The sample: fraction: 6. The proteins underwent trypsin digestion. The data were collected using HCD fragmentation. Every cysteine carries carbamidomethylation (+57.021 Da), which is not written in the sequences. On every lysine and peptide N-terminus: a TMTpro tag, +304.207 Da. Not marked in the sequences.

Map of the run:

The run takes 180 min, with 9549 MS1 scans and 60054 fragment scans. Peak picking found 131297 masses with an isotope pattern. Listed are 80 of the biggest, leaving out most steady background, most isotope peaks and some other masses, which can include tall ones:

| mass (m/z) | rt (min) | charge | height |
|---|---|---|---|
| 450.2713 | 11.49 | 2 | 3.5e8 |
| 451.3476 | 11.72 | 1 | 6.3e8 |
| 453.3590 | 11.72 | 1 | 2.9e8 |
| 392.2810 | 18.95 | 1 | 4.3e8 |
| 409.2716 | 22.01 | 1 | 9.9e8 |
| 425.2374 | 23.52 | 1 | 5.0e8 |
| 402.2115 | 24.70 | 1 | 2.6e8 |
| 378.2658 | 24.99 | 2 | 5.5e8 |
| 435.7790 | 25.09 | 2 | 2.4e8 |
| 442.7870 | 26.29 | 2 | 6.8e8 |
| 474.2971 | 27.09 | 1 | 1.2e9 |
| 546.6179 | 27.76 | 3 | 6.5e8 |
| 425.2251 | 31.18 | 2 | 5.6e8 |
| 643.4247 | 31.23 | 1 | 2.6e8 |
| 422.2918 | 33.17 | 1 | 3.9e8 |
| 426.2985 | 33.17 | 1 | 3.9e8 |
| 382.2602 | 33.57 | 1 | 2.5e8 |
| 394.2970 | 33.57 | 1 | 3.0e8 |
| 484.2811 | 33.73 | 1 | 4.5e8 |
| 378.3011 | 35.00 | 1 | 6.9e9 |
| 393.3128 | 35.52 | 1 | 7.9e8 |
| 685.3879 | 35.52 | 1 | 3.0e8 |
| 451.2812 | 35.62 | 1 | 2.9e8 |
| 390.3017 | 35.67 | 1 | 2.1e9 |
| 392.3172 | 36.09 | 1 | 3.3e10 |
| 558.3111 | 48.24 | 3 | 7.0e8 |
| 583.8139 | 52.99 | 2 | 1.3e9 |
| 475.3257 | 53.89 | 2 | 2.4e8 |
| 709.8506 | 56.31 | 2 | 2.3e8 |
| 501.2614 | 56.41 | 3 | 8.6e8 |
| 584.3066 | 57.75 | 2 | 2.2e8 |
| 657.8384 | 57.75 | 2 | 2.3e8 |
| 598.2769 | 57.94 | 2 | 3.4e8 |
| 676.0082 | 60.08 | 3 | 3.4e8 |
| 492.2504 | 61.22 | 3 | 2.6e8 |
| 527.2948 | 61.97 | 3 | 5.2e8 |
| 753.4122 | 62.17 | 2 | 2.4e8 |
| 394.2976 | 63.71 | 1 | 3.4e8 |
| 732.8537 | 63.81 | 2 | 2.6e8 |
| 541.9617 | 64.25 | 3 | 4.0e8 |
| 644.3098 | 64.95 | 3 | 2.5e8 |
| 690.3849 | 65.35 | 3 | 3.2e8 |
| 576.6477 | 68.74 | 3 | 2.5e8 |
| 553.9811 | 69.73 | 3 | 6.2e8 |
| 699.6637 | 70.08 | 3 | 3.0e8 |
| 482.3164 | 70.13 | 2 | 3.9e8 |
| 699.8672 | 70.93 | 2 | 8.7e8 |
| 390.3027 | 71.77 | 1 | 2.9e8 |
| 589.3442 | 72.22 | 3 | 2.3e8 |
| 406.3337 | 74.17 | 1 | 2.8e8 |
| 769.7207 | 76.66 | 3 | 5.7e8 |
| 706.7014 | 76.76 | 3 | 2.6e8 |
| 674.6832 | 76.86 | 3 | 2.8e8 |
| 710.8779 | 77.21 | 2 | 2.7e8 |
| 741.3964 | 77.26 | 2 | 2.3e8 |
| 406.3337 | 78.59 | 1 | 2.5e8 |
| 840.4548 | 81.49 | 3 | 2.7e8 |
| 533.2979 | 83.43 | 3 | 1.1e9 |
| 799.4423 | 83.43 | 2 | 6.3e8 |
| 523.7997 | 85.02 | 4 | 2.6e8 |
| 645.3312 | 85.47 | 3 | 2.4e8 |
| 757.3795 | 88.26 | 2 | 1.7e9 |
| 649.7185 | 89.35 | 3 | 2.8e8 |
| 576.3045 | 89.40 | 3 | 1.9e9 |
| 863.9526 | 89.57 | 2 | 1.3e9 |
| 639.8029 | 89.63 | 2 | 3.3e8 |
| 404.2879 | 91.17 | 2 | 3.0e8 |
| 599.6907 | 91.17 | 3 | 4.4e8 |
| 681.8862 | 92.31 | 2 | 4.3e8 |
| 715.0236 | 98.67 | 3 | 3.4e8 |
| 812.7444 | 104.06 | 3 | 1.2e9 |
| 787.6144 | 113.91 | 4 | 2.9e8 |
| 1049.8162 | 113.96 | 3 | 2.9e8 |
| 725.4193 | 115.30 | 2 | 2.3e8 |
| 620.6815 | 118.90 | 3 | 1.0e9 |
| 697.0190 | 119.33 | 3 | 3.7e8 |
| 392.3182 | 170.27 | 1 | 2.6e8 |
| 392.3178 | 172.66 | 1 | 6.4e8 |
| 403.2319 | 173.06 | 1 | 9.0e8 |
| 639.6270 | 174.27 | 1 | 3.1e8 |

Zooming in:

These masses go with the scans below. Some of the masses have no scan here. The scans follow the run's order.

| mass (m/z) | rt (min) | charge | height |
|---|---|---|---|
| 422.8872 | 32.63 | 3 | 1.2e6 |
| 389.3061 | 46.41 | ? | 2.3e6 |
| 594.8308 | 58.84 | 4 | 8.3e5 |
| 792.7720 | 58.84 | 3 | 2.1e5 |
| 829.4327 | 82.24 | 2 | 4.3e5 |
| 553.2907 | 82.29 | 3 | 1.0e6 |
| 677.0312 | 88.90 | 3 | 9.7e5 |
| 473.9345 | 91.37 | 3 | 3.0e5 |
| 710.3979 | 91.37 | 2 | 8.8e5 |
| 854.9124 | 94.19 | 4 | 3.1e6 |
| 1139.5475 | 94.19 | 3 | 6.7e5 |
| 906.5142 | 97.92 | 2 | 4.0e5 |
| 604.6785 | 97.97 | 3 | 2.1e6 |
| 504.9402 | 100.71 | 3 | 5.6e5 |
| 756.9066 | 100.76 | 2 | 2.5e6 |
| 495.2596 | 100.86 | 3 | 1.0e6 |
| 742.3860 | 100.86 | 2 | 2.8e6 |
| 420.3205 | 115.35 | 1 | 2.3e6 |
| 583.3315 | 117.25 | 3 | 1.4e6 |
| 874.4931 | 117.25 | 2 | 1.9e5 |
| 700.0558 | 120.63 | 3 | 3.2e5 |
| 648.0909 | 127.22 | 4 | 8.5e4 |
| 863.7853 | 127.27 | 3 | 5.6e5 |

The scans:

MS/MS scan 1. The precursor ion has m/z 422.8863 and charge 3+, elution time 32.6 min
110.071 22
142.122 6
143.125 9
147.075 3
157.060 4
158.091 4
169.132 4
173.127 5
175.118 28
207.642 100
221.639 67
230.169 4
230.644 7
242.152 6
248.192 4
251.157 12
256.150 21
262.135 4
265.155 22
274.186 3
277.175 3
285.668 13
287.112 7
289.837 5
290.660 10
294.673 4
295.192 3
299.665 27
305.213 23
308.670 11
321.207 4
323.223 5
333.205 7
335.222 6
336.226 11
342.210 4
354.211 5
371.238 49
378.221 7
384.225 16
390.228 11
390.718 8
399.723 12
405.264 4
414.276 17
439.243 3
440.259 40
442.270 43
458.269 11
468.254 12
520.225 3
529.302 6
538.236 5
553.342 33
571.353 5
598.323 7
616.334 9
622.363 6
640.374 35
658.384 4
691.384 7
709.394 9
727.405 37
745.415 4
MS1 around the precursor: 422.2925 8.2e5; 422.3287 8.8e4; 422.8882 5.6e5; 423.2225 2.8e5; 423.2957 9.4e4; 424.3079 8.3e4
Candidates:
- HSSIS(ph)PVR - 0.99
Matched peaks:
ion	m/z
Imm-H	110.07
y(1)-NH3	158.09
y(1)	175.12
b(1)(2+)	221.64
b(2)-H2O(2+)	256.15
b(2)(2+)	265.16
y(2)	274.19
y(5)-H3PO4(2+)	277.18
b(3)-H2O(2+)	299.67
intact tag	305.21
b(3)(2+)	308.67
y(3)-NH3	354.21
y(3)	371.24
parent-H3PO4(3+)	390.23
b(5)-H3PO4(2+)	399.72
a(1)	414.28
y(4)-H3PO4	440.26
b(1)	442.27
y(4)-H2O	520.23
b(2)	529.30
y(4)	538.24
y(5)-H3PO4	553.34
b(3)-H2O	598.32
b(3)	616.33
y(6)-H3PO4	640.37
y(7)-H3PO4	727.41

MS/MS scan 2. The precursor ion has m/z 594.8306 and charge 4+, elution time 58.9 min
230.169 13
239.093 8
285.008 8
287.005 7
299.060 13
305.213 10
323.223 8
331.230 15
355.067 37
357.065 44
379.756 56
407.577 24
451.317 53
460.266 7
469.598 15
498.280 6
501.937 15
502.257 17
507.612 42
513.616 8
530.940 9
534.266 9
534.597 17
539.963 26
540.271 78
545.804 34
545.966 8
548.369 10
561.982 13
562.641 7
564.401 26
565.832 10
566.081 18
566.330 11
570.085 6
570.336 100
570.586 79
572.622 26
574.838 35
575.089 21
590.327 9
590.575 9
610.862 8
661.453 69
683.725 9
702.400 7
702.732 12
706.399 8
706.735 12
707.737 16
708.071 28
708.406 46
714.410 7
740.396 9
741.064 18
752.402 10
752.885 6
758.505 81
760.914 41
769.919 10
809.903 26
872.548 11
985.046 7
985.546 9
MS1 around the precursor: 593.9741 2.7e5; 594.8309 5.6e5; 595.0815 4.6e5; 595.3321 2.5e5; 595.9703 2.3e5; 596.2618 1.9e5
Candidates:
- EKRES(ph)GENPPLK - 0.95
Matched peaks:
ion	m/z
intact tag	305.21
y(3)(2+)	331.23
y(4)(2+)	379.76
y(1)	451.32
b(7)(3+)	502.26
b(8)(3+)	540.27
y(2)	564.40
parent-H3PO4(4+)	570.34
parent-H3PO4(4+) iso1	570.59
b(9)(3+)	572.62
parent-H2O(4+)	590.33
parent-NH3(4+)	590.58
b(5)-H3PO4(2+)	610.86
y(3)	661.45
b(7)(2+)	752.89
y(4)	758.51
b(8)-H3PO4(2+)	760.91
b(8)(2+)	809.90
y(5)	872.55

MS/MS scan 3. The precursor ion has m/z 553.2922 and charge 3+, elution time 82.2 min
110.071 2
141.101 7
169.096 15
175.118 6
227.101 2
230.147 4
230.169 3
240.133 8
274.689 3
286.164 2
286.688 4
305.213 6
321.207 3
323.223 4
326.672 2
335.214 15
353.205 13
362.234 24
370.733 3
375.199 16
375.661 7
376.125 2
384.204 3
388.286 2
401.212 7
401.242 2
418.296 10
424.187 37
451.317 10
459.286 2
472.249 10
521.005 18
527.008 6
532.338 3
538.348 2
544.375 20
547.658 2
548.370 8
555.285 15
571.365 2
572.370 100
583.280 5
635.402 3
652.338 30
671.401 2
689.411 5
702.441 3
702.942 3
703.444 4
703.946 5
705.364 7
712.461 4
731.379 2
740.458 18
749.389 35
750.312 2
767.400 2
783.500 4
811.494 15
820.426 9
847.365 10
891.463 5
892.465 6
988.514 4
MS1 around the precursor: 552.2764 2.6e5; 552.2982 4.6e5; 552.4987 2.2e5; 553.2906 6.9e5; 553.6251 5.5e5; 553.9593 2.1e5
Candidates:
- GPLPAAPPT(ph)APER - 0.99
Matched peaks:
ion	m/z
internal PA-CO	141.10
internal PA	169.10
y(1)	175.12
internal PE	227.10
internal PAA	240.13
intact tag	305.21
y(6)-H3PO4(2+)	326.67
b(1)	362.23
y(7)-H3PO4(2+)	375.20
y(6)(2+)	375.66
internal PPT(ph)	376.13
y(3)	401.21
y(7)(2+)	424.19
b(2)	459.29
y(4)	472.25
a(3)	544.38
y(5)-H3PO4	555.29
b(3)	572.37
y(6)-H3PO4	652.34
a(5)	712.46
b(5)	740.46
y(7)-H3PO4	749.39
y(6)	750.31
a(6)	783.50
b(6)	811.49
y(8)-H3PO4	820.43
y(7)	847.37
y(9)-H3PO4	891.46
y(9)-H3PO4 iso1	892.47
y(10)-H3PO4	988.51

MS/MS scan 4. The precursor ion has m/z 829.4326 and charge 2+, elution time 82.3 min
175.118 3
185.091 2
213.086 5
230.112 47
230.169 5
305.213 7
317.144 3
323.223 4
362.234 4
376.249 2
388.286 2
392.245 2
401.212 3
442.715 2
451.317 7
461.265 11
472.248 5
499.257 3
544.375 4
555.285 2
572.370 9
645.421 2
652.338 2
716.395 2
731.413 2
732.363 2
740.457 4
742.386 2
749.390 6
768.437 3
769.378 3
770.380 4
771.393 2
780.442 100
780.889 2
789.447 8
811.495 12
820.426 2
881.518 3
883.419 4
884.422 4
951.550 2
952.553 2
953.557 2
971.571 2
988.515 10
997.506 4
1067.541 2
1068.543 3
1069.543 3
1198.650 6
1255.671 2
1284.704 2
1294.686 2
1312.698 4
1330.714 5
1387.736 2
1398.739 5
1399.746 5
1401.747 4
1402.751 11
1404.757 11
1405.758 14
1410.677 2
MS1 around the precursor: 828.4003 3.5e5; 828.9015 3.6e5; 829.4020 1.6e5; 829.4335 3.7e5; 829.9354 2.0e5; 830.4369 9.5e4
The same neutral mass as scan 3, at another charge and at about the same time. The peaks in common include that scan's b(1), b(3), b(5), b(6), y(1), y(3) and y(4).
Candidates:
- GPLPAAPPT(ph)APER - 0.99
Matched peaks:
ion	m/z
y(1)	175.12
intact tag	305.21
b(1)	362.23
y(3)	401.21
y(4)	472.25
a(3)	544.38
y(5)-H3PO4	555.29
b(3)	572.37
y(6)-H3PO4	652.34
b(5)	740.46
y(7)-H3PO4	749.39
parent-H3PO4(2+)	780.44
b(6)	811.50
parent-H2O(2+)	820.43
y(10)-H3PO4	988.52
y(12)-H3PO4	1198.65

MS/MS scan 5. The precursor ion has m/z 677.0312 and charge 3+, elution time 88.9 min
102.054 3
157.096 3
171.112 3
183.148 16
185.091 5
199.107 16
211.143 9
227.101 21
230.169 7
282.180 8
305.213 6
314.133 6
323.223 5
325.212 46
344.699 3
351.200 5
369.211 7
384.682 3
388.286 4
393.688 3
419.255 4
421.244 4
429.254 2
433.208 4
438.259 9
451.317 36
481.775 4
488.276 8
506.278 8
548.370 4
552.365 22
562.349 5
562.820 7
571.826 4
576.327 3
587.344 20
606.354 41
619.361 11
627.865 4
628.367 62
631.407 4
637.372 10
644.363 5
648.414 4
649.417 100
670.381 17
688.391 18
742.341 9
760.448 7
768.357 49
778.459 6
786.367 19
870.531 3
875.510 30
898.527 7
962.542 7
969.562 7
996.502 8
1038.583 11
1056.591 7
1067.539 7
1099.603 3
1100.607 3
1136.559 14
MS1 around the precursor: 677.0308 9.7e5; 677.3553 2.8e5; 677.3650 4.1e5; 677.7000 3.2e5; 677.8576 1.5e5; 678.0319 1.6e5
Candidates:
- NS(ph)VTPLASPEPTK - 0.90
- NSVT(ph)PLASPEPTK - 0.05
These differ only in where the modification sits.
Matched peaks (top candidate):
ion	m/z
Imm-E	102.05
internal SP-CO	157.10
internal TP-CO	171.11
internal PL-CO	183.15
internal SP	185.09
internal TP	199.11
internal PL	211.14
internal PE	227.10
internal PLA	282.18
intact tag	305.21
internal SPE	314.13
y(3)(2+)	325.21
internal PLAS	369.21
b(1)	419.26
y(5)-H2O(2+)	429.25
y(5)(2+)	438.26
y(1)	451.32
y(6)(2+)	481.78
b(2)-H3PO4	488.28
y(2)	552.37
b(3)-H3PO4	587.34
y(3)-H2O	631.41
y(3)	649.42
b(4)-H3PO4	688.39
y(4)-H2O	760.45
b(4)-H2O	768.36
y(4)	778.46
b(4)	786.37
y(5)	875.51
b(6)-H3PO4	898.53
y(6)	962.54
b(7)-H3PO4	969.56
b(6)	996.50
b(8)-H3PO4	1056.59
b(7)	1067.54
b(8)-H2O	1136.56

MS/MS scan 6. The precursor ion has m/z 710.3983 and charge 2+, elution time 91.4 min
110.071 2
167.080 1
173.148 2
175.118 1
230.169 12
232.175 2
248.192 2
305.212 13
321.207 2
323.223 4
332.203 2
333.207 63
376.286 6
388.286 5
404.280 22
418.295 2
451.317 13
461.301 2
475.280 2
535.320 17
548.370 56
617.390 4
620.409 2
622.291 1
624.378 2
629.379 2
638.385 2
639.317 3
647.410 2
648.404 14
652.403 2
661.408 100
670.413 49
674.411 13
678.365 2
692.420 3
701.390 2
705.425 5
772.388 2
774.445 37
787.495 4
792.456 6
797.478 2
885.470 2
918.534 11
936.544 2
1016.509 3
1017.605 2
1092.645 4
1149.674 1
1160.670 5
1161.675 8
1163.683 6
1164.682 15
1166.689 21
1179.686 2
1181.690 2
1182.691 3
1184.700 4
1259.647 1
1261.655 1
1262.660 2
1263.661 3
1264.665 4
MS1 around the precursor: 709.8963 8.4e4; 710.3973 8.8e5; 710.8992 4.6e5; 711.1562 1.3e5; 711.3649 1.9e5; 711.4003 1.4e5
Candidates:
- VMIGS(ph)PK - 0.99
Matched peaks:
ion	m/z
intact tag	305.21
a(1)	376.29
b(1)	404.28
y(1)	451.32
b(2)	535.32
y(2)	548.37
y(3)-H3PO4	617.39
a(3)	620.41
b(3)	648.40
parent-H3PO4(2+)	661.41
y(4)-H3PO4	674.41
parent-H2O(2+)	701.39
b(4)	705.43
y(4)	772.39
b(5)-H3PO4	774.45
y(5)-H3PO4	787.50
y(5)	885.47
y(6)-H3PO4	918.53
y(6)	1016.51

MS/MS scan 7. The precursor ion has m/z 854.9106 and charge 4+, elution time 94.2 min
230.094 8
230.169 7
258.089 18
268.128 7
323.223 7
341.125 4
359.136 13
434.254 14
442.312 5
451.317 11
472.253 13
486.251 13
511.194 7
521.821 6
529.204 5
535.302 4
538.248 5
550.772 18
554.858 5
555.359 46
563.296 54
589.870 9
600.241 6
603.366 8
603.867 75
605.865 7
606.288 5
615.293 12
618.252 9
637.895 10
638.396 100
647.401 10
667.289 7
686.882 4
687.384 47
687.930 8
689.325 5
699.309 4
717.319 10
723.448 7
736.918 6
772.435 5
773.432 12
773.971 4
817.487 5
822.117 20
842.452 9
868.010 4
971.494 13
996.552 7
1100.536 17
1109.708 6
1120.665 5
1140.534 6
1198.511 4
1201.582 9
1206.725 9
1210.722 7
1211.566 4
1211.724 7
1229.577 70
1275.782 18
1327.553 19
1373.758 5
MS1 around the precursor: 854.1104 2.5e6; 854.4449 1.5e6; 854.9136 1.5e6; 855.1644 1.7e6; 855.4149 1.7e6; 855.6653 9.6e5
Candidates:
- EEPLS(ph)EEEPCTSTAVPS(ph)PEKK - 0.98
Matched peaks:
ion	m/z
internal PC-CO	230.09
internal PC	258.09
internal PCT-H2O	341.13
internal PCT	359.14
b(1)	434.25
y(2)(2+)	442.31
y(1)	451.32
a(2)	535.30
y(4)(2+)	555.36
b(2)	563.30
y(5)-H3PO4(2+)	589.87
internal PCTSTA	618.25
y(6)-H3PO4(2+)	638.40
y(6)(2+)	687.38
y(7)-H3PO4(2+)	687.93
y(8)-H3PO4(2+)	723.45
y(7)(2+)	736.92
y(8)(2+)	772.44
b(4)	773.43
y(9)-H3PO4(2+)	773.97
y(10)-H3PO4(2+)	817.49
b(5)-H3PO4	842.45
y(11)-H3PO4(2+)	868.01
b(6)-H3PO4	971.49
y(13)-H3PO4(2+)	996.55
b(7)-H3PO4	1100.54
y(4)	1109.71
b(7)	1198.51
b(8)-H3PO4	1229.58
y(6)-H3PO4	1275.78
b(8)	1327.55
y(6)	1373.76

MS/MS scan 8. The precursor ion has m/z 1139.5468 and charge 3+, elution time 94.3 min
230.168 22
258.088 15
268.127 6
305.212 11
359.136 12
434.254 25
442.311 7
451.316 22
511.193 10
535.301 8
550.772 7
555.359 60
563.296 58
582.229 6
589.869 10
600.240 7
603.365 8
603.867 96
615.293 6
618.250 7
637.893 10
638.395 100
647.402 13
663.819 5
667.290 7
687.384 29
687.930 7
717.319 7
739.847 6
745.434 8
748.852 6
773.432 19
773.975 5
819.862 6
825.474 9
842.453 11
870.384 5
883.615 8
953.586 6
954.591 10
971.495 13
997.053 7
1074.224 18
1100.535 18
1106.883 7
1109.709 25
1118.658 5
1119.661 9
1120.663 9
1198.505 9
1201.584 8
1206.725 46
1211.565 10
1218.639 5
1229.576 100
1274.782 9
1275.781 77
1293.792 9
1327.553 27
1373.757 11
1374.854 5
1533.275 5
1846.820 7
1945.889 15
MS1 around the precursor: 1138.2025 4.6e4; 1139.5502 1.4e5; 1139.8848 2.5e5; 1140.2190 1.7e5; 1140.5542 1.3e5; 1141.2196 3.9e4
The same neutral mass as scan 7, at another charge and at about the same time. Recurring here: that scan's b(7), b(8), y(1), y(2)(2+), y(4), y(4)(2+), y(6) and y(6)(2+).
Candidates:
- EEPLS(ph)EEEPCTSTAVPS(ph)PEKK - 0.98
Matched peaks:
ion	m/z
internal PC	258.09
intact tag	305.21
internal PCT	359.14
b(1)	434.25
y(2)(2+)	442.31
y(1)	451.32
a(2)	535.30
y(4)(2+)	555.36
b(2)	563.30
y(5)-H3PO4(2+)	589.87
internal PCTSTA	618.25
y(6)-H3PO4(2+)	638.40
y(6)(2+)	687.38
y(7)-H3PO4(2+)	687.93
a(4)	745.43
b(4)	773.43
y(9)-H3PO4(2+)	773.98
b(5)-H3PO4	842.45
y(2)	883.62
b(6)-H3PO4	971.50
b(7)-H3PO4	1100.54
parent-H3PO4(3+)	1106.88
y(4)	1109.71
b(7)	1198.51
b(8)-H3PO4	1229.58
y(6)-H3PO4	1275.78
b(8)	1327.55
y(6)	1373.76
y(7)-H3PO4	1374.85
b(14)-H3PO4	1846.82
b(15)-H3PO4	1945.89

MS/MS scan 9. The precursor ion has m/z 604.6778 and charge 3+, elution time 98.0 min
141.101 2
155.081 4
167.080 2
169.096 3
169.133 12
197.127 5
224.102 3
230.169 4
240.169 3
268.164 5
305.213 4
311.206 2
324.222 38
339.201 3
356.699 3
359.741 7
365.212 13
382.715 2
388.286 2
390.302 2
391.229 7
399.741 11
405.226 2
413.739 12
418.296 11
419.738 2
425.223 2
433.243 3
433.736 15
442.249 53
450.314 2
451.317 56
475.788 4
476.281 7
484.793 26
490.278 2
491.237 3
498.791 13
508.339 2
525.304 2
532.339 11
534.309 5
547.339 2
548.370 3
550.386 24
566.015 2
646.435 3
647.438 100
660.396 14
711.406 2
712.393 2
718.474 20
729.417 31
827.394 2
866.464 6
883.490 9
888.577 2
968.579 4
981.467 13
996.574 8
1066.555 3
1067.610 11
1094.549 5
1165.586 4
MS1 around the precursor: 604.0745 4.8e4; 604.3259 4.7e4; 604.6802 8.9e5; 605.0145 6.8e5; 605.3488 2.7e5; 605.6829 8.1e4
Candidates:
- LNQS(ph)PGLAPVK - 0.99
Matched peaks:
ion	m/z
internal AP-CO	141.10
internal PG	155.08
internal AP	169.10
internal PV-CO	169.13
internal PV	197.13
internal PGL	268.16
intact tag	305.21
y(3)(2+)	324.22
internal PGLA	339.20
y(4)(2+)	359.74
a(1)	390.30
b(1)	418.30
y(1)	451.32
b(2)	532.34
y(2)	550.39
y(3)	647.44
b(3)	660.40
y(4)	718.47
b(4)-H3PO4	729.42
b(4)	827.39
b(6)-H3PO4	883.49
y(6)	888.58
b(6)	981.47
b(7)-H3PO4	996.57
a(7)	1066.56
b(8)-H3PO4	1067.61
b(7)	1094.55
b(8)	1165.59

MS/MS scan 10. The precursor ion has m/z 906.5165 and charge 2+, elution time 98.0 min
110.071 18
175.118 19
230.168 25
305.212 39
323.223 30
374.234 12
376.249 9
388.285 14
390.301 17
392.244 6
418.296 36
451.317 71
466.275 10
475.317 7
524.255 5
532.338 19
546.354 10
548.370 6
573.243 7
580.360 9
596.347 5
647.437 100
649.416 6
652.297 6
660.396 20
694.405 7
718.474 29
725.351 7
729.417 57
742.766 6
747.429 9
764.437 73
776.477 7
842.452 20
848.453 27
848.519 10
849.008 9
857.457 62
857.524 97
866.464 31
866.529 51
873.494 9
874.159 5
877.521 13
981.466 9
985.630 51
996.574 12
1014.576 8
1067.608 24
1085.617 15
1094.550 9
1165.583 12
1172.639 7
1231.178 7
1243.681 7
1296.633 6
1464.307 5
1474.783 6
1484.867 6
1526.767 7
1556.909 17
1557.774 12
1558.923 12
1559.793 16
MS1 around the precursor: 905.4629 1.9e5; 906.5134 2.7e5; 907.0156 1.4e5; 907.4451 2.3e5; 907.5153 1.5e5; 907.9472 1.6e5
Same neutral mass as scan 9, at another charge and at about the same time. Shared peaks include that scan's b(2), b(3), b(6), b(7), b(8), y(1), y(3) and y(4).
Candidates:
- LNQS(ph)PGLAPVK - 0.99
Matched peaks:
ion	m/z
intact tag	305.21
a(1)	390.30
b(1)	418.30
y(1)	451.32
b(2)	532.34
y(3)	647.44
b(3)	660.40
y(4)	718.47
b(4)-H3PO4	729.42
parent-H3PO4(2+)	857.52
b(6)	981.47
y(7)	985.63
b(7)-H3PO4	996.57
b(8)-H3PO4	1067.61
b(7)	1094.55
b(8)	1165.58

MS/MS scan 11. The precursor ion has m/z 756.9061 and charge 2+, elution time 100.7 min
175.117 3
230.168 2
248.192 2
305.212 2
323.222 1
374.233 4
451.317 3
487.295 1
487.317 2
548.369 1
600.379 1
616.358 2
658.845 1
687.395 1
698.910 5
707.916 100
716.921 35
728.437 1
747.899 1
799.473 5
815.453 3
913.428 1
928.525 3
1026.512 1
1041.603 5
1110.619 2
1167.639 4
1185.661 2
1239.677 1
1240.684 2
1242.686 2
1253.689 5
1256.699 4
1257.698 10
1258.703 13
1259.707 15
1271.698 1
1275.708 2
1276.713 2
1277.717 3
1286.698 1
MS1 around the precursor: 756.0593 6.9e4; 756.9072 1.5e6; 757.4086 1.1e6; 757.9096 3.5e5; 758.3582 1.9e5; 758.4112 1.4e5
Candidates:
- S(ph)LEAQIIQAR - 0.98
Matched peaks:
ion	m/z
y(1)	175.12
intact tag	305.21
y(4)	487.30
b(2)-H3PO4	487.32
y(5)	600.38
b(3)-H3PO4	616.36
b(4)-H3PO4	687.40
parent-H3PO4(2+)	707.92
y(6)	728.44
parent-H2O(2+)	747.90
y(7)	799.47
b(5)-H3PO4	815.45
b(5)	913.43
b(6)	1026.51
y(9)	1041.60

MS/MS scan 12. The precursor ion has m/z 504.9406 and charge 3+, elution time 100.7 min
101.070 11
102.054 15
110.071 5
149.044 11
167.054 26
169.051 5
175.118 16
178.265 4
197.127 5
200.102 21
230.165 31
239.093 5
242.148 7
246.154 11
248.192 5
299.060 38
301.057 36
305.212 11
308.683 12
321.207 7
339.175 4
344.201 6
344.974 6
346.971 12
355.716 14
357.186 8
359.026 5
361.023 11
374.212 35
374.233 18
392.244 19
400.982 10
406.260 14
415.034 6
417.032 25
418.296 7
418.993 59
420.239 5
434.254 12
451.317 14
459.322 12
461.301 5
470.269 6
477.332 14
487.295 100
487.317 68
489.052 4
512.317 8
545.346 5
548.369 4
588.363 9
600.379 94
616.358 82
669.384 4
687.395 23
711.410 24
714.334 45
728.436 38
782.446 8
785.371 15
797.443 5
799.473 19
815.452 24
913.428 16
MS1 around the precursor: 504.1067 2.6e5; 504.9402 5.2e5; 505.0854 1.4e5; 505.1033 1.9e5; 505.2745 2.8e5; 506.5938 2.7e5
The same neutral mass as scan 11, at another charge and at about the same time. The peaks in common include scan 11's b(5), y(1), y(4), y(5), y(6) and y(7).
Candidates:
- S(ph)LEAQIIQAR - 0.90
Matched peaks:
ion	m/z
Imm-Q	101.07
Imm-E	102.05
y(1)	175.12
internal AQ	200.10
internal QI	242.15
y(2)	246.15
intact tag	305.21
y(3)-NH3	357.19
y(3)	374.21
y(4)-NH3	470.27
y(4)	487.30
b(2)-H3PO4	487.32
y(5)	600.38
b(3)-H3PO4	616.36
b(4)-H3PO4	687.40
y(6)-NH3	711.41
b(3)	714.33
y(6)	728.44
y(7)-NH3	782.45
b(4)	785.37
y(7)	799.47
b(5)-H3PO4	815.45
b(5)	913.43

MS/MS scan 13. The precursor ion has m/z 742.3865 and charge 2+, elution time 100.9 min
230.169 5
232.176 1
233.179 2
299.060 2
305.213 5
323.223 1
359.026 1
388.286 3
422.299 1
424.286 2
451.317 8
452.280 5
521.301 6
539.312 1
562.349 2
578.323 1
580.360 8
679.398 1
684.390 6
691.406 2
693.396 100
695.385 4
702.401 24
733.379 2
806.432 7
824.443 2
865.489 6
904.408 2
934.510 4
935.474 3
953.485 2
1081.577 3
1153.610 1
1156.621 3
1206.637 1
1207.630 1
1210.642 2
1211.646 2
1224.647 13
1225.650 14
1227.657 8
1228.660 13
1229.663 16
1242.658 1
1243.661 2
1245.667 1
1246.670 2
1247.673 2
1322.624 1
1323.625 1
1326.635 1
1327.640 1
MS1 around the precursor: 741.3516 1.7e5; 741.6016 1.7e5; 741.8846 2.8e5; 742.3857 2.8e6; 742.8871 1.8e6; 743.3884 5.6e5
Candidates:
- FS(ph)GLDEK - 0.99
Matched peaks:
ion	m/z
intact tag	305.21
a(1)	424.29
y(1)	451.32
b(1)	452.28
b(2)-H3PO4	521.30
y(2)-H2O	562.35
b(3)-H3PO4	578.32
y(2)	580.36
b(4)-H3PO4	691.41
parent-H3PO4(2+)	693.40
y(3)	695.39
parent-H2O(2+)	733.38
b(5)-H3PO4	806.43
y(5)	865.49
b(5)	904.41
y(6)-H3PO4	934.51
b(6)-H3PO4	935.47

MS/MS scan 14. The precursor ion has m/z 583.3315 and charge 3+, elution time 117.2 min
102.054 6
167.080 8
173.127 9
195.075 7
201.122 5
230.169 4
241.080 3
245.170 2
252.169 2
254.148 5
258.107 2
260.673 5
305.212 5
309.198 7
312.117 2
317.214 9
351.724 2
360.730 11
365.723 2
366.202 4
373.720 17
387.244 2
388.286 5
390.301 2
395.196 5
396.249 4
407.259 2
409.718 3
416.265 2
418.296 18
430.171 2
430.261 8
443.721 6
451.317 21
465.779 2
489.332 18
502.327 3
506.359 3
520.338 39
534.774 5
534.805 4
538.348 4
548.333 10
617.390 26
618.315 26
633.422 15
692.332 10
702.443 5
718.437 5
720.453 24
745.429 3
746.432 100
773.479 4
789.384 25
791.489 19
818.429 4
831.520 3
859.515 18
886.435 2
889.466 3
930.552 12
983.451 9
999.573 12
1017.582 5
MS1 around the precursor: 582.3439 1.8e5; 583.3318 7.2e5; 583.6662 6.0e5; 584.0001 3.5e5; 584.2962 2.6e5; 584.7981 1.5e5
Candidates:
- IAQEIASLS(ph)K - 0.99
Matched peaks:
ion	m/z
Imm-E	102.05
internal SL-CO	173.13
internal SL	201.12
internal QE	258.11
y(2)-H3PO4(2+)	260.67
intact tag	305.21
y(3)-H3PO4(2+)	317.21
y(4)-H3PO4(2+)	360.73
y(3)(2+)	366.20
a(1)	390.30
y(5)-H3PO4(2+)	396.25
y(4)(2+)	409.72
b(1)	418.30
y(1)	451.32
b(2)	489.33
y(2)-H3PO4	520.34
b(3)	617.39
y(2)	618.32
y(3)-H3PO4	633.42
a(4)	718.44
y(4)-H3PO4	720.45
b(4)	746.43
y(5)-H3PO4	791.49
y(4)	818.43
a(5)	831.52
b(5)	859.52
y(5)	889.47
b(6)	930.55
b(7)-H2O	999.57
b(7)	1017.58

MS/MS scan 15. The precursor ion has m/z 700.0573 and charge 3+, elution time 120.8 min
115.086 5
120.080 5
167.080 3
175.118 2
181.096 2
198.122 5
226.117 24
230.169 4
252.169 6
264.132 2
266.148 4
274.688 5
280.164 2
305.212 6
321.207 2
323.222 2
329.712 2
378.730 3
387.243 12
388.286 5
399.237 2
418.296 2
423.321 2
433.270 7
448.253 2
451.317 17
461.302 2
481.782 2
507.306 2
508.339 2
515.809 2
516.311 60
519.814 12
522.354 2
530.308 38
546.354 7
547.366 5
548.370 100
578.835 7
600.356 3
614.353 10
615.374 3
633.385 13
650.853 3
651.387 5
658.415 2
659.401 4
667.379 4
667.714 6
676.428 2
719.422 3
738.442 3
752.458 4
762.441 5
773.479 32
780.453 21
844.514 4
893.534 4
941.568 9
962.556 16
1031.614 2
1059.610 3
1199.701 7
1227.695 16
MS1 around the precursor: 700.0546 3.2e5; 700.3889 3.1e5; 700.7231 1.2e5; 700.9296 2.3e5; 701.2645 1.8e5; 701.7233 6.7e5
Candidates:
- QLSFIS(ph)PPAPQPK - 0.99
Matched peaks:
ion	m/z
Imm-F	120.08
internal PQ-CO	198.12
internal PQ	226.12
internal PPA	266.15
y(2)(2+)	274.69
intact tag	305.21
y(4)-NH3(2+)	378.73
y(4)(2+)	387.24
b(1)	433.27
y(1)	451.32
y(7)(2+)	519.81
b(2)	546.35
y(2)	548.37
b(3)-H2O	615.37
b(3)	633.39
y(9)-H2O(2+)	650.85
y(3)-H2O	658.42
y(3)-NH3	659.40
y(3)	676.43
a(4)	752.46
b(4)-H2O	762.44
y(4)	773.48
b(4)	780.45
y(5)	844.51
b(5)	893.53
y(6)	941.57
b(6)-H3PO4	962.56
b(7)-H3PO4	1059.61
b(9)-H3PO4	1227.70

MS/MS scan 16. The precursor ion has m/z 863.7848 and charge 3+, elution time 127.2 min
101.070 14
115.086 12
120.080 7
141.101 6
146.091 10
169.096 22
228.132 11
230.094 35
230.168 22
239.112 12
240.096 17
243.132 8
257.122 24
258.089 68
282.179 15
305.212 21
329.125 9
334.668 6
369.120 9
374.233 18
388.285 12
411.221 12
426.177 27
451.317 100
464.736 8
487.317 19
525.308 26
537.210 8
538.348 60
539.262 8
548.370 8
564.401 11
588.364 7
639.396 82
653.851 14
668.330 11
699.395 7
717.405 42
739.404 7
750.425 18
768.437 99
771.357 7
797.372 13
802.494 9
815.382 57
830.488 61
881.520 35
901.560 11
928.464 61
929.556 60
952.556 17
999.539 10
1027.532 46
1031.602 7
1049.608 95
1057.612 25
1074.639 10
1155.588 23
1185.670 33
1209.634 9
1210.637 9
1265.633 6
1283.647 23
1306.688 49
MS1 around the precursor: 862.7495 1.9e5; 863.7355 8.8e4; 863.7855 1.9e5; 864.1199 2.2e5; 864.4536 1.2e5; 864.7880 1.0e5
Candidates:
- S(ph)LTELVQQPCPAIETSK - 0.98
Matched peaks:
ion	m/z
Imm-Q	101.07
internal PA-CO	141.10
internal PA	169.10
internal VQ	228.13
internal PC-CO	230.09
internal EL	243.13
internal QQ	257.12
internal PC	258.09
internal PAI	282.18
intact tag	305.21
internal CPA	329.13
internal PAIE	411.22
internal PCPA	426.18
y(1)	451.32
b(2)-H3PO4	487.32
y(7)(2+)	525.31
y(2)	538.35
internal PCPAI	539.26
b(3)-H3PO4	588.36
y(3)	639.40
y(9)(2+)	653.85
b(3)-H2O	668.33
b(4)-H3PO4	717.41
y(4)-H2O	750.43
y(4)	768.44
b(4)-H2O	797.37
b(4)	815.38
b(5)-H3PO4	830.49
y(5)	881.52
b(5)	928.46
b(6)-H3PO4	929.56
y(6)	952.56
a(6)	999.54
b(6)	1027.53
y(7)-H2O	1031.60
y(7)	1049.61
b(7)-H3PO4	1057.61
b(7)	1155.59
b(8)-H3PO4	1185.67
y(8)	1209.63
y(8) iso1	1210.64
b(8)-H2O	1265.63
b(8)	1283.65
y(9)	1306.69

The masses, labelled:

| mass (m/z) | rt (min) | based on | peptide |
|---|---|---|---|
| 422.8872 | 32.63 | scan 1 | HSSIS(ph)PVR |
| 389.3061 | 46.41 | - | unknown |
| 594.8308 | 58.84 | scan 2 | EKRES(ph)GENPPLK |
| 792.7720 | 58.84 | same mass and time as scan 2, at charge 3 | EKRES(ph)GENPPLK |
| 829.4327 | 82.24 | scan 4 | GPLPAAPPT(ph)APER |
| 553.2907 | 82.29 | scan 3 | GPLPAAPPT(ph)APER |
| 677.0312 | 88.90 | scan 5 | NS(ph)VTPLASPEPTK (site uncertain) |
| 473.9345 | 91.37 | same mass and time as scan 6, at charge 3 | VMIGS(ph)PK |
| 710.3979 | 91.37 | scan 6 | VMIGS(ph)PK |
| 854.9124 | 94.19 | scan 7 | EEPLS(ph)EEEPCTSTAVPS(ph)PEKK |
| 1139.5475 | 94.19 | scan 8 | EEPLS(ph)EEEPCTSTAVPS(ph)PEKK |
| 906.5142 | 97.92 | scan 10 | LNQS(ph)PGLAPVK |
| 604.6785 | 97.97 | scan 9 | LNQS(ph)PGLAPVK |
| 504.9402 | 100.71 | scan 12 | S(ph)LEAQIIQAR |
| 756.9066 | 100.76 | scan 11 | S(ph)LEAQIIQAR |
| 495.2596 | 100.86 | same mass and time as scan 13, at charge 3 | FS(ph)GLDEK |
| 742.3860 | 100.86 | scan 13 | FS(ph)GLDEK |
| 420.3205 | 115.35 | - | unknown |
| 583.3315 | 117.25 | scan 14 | IAQEIASLS(ph)K |
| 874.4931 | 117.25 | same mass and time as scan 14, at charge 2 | IAQEIASLS(ph)K |
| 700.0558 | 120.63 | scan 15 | QLSFIS(ph)PPAPQPK |
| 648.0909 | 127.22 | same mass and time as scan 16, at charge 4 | S(ph)LTELVQQPCPAIETSK |
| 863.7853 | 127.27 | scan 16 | S(ph)LTELVQQPCPAIETSK |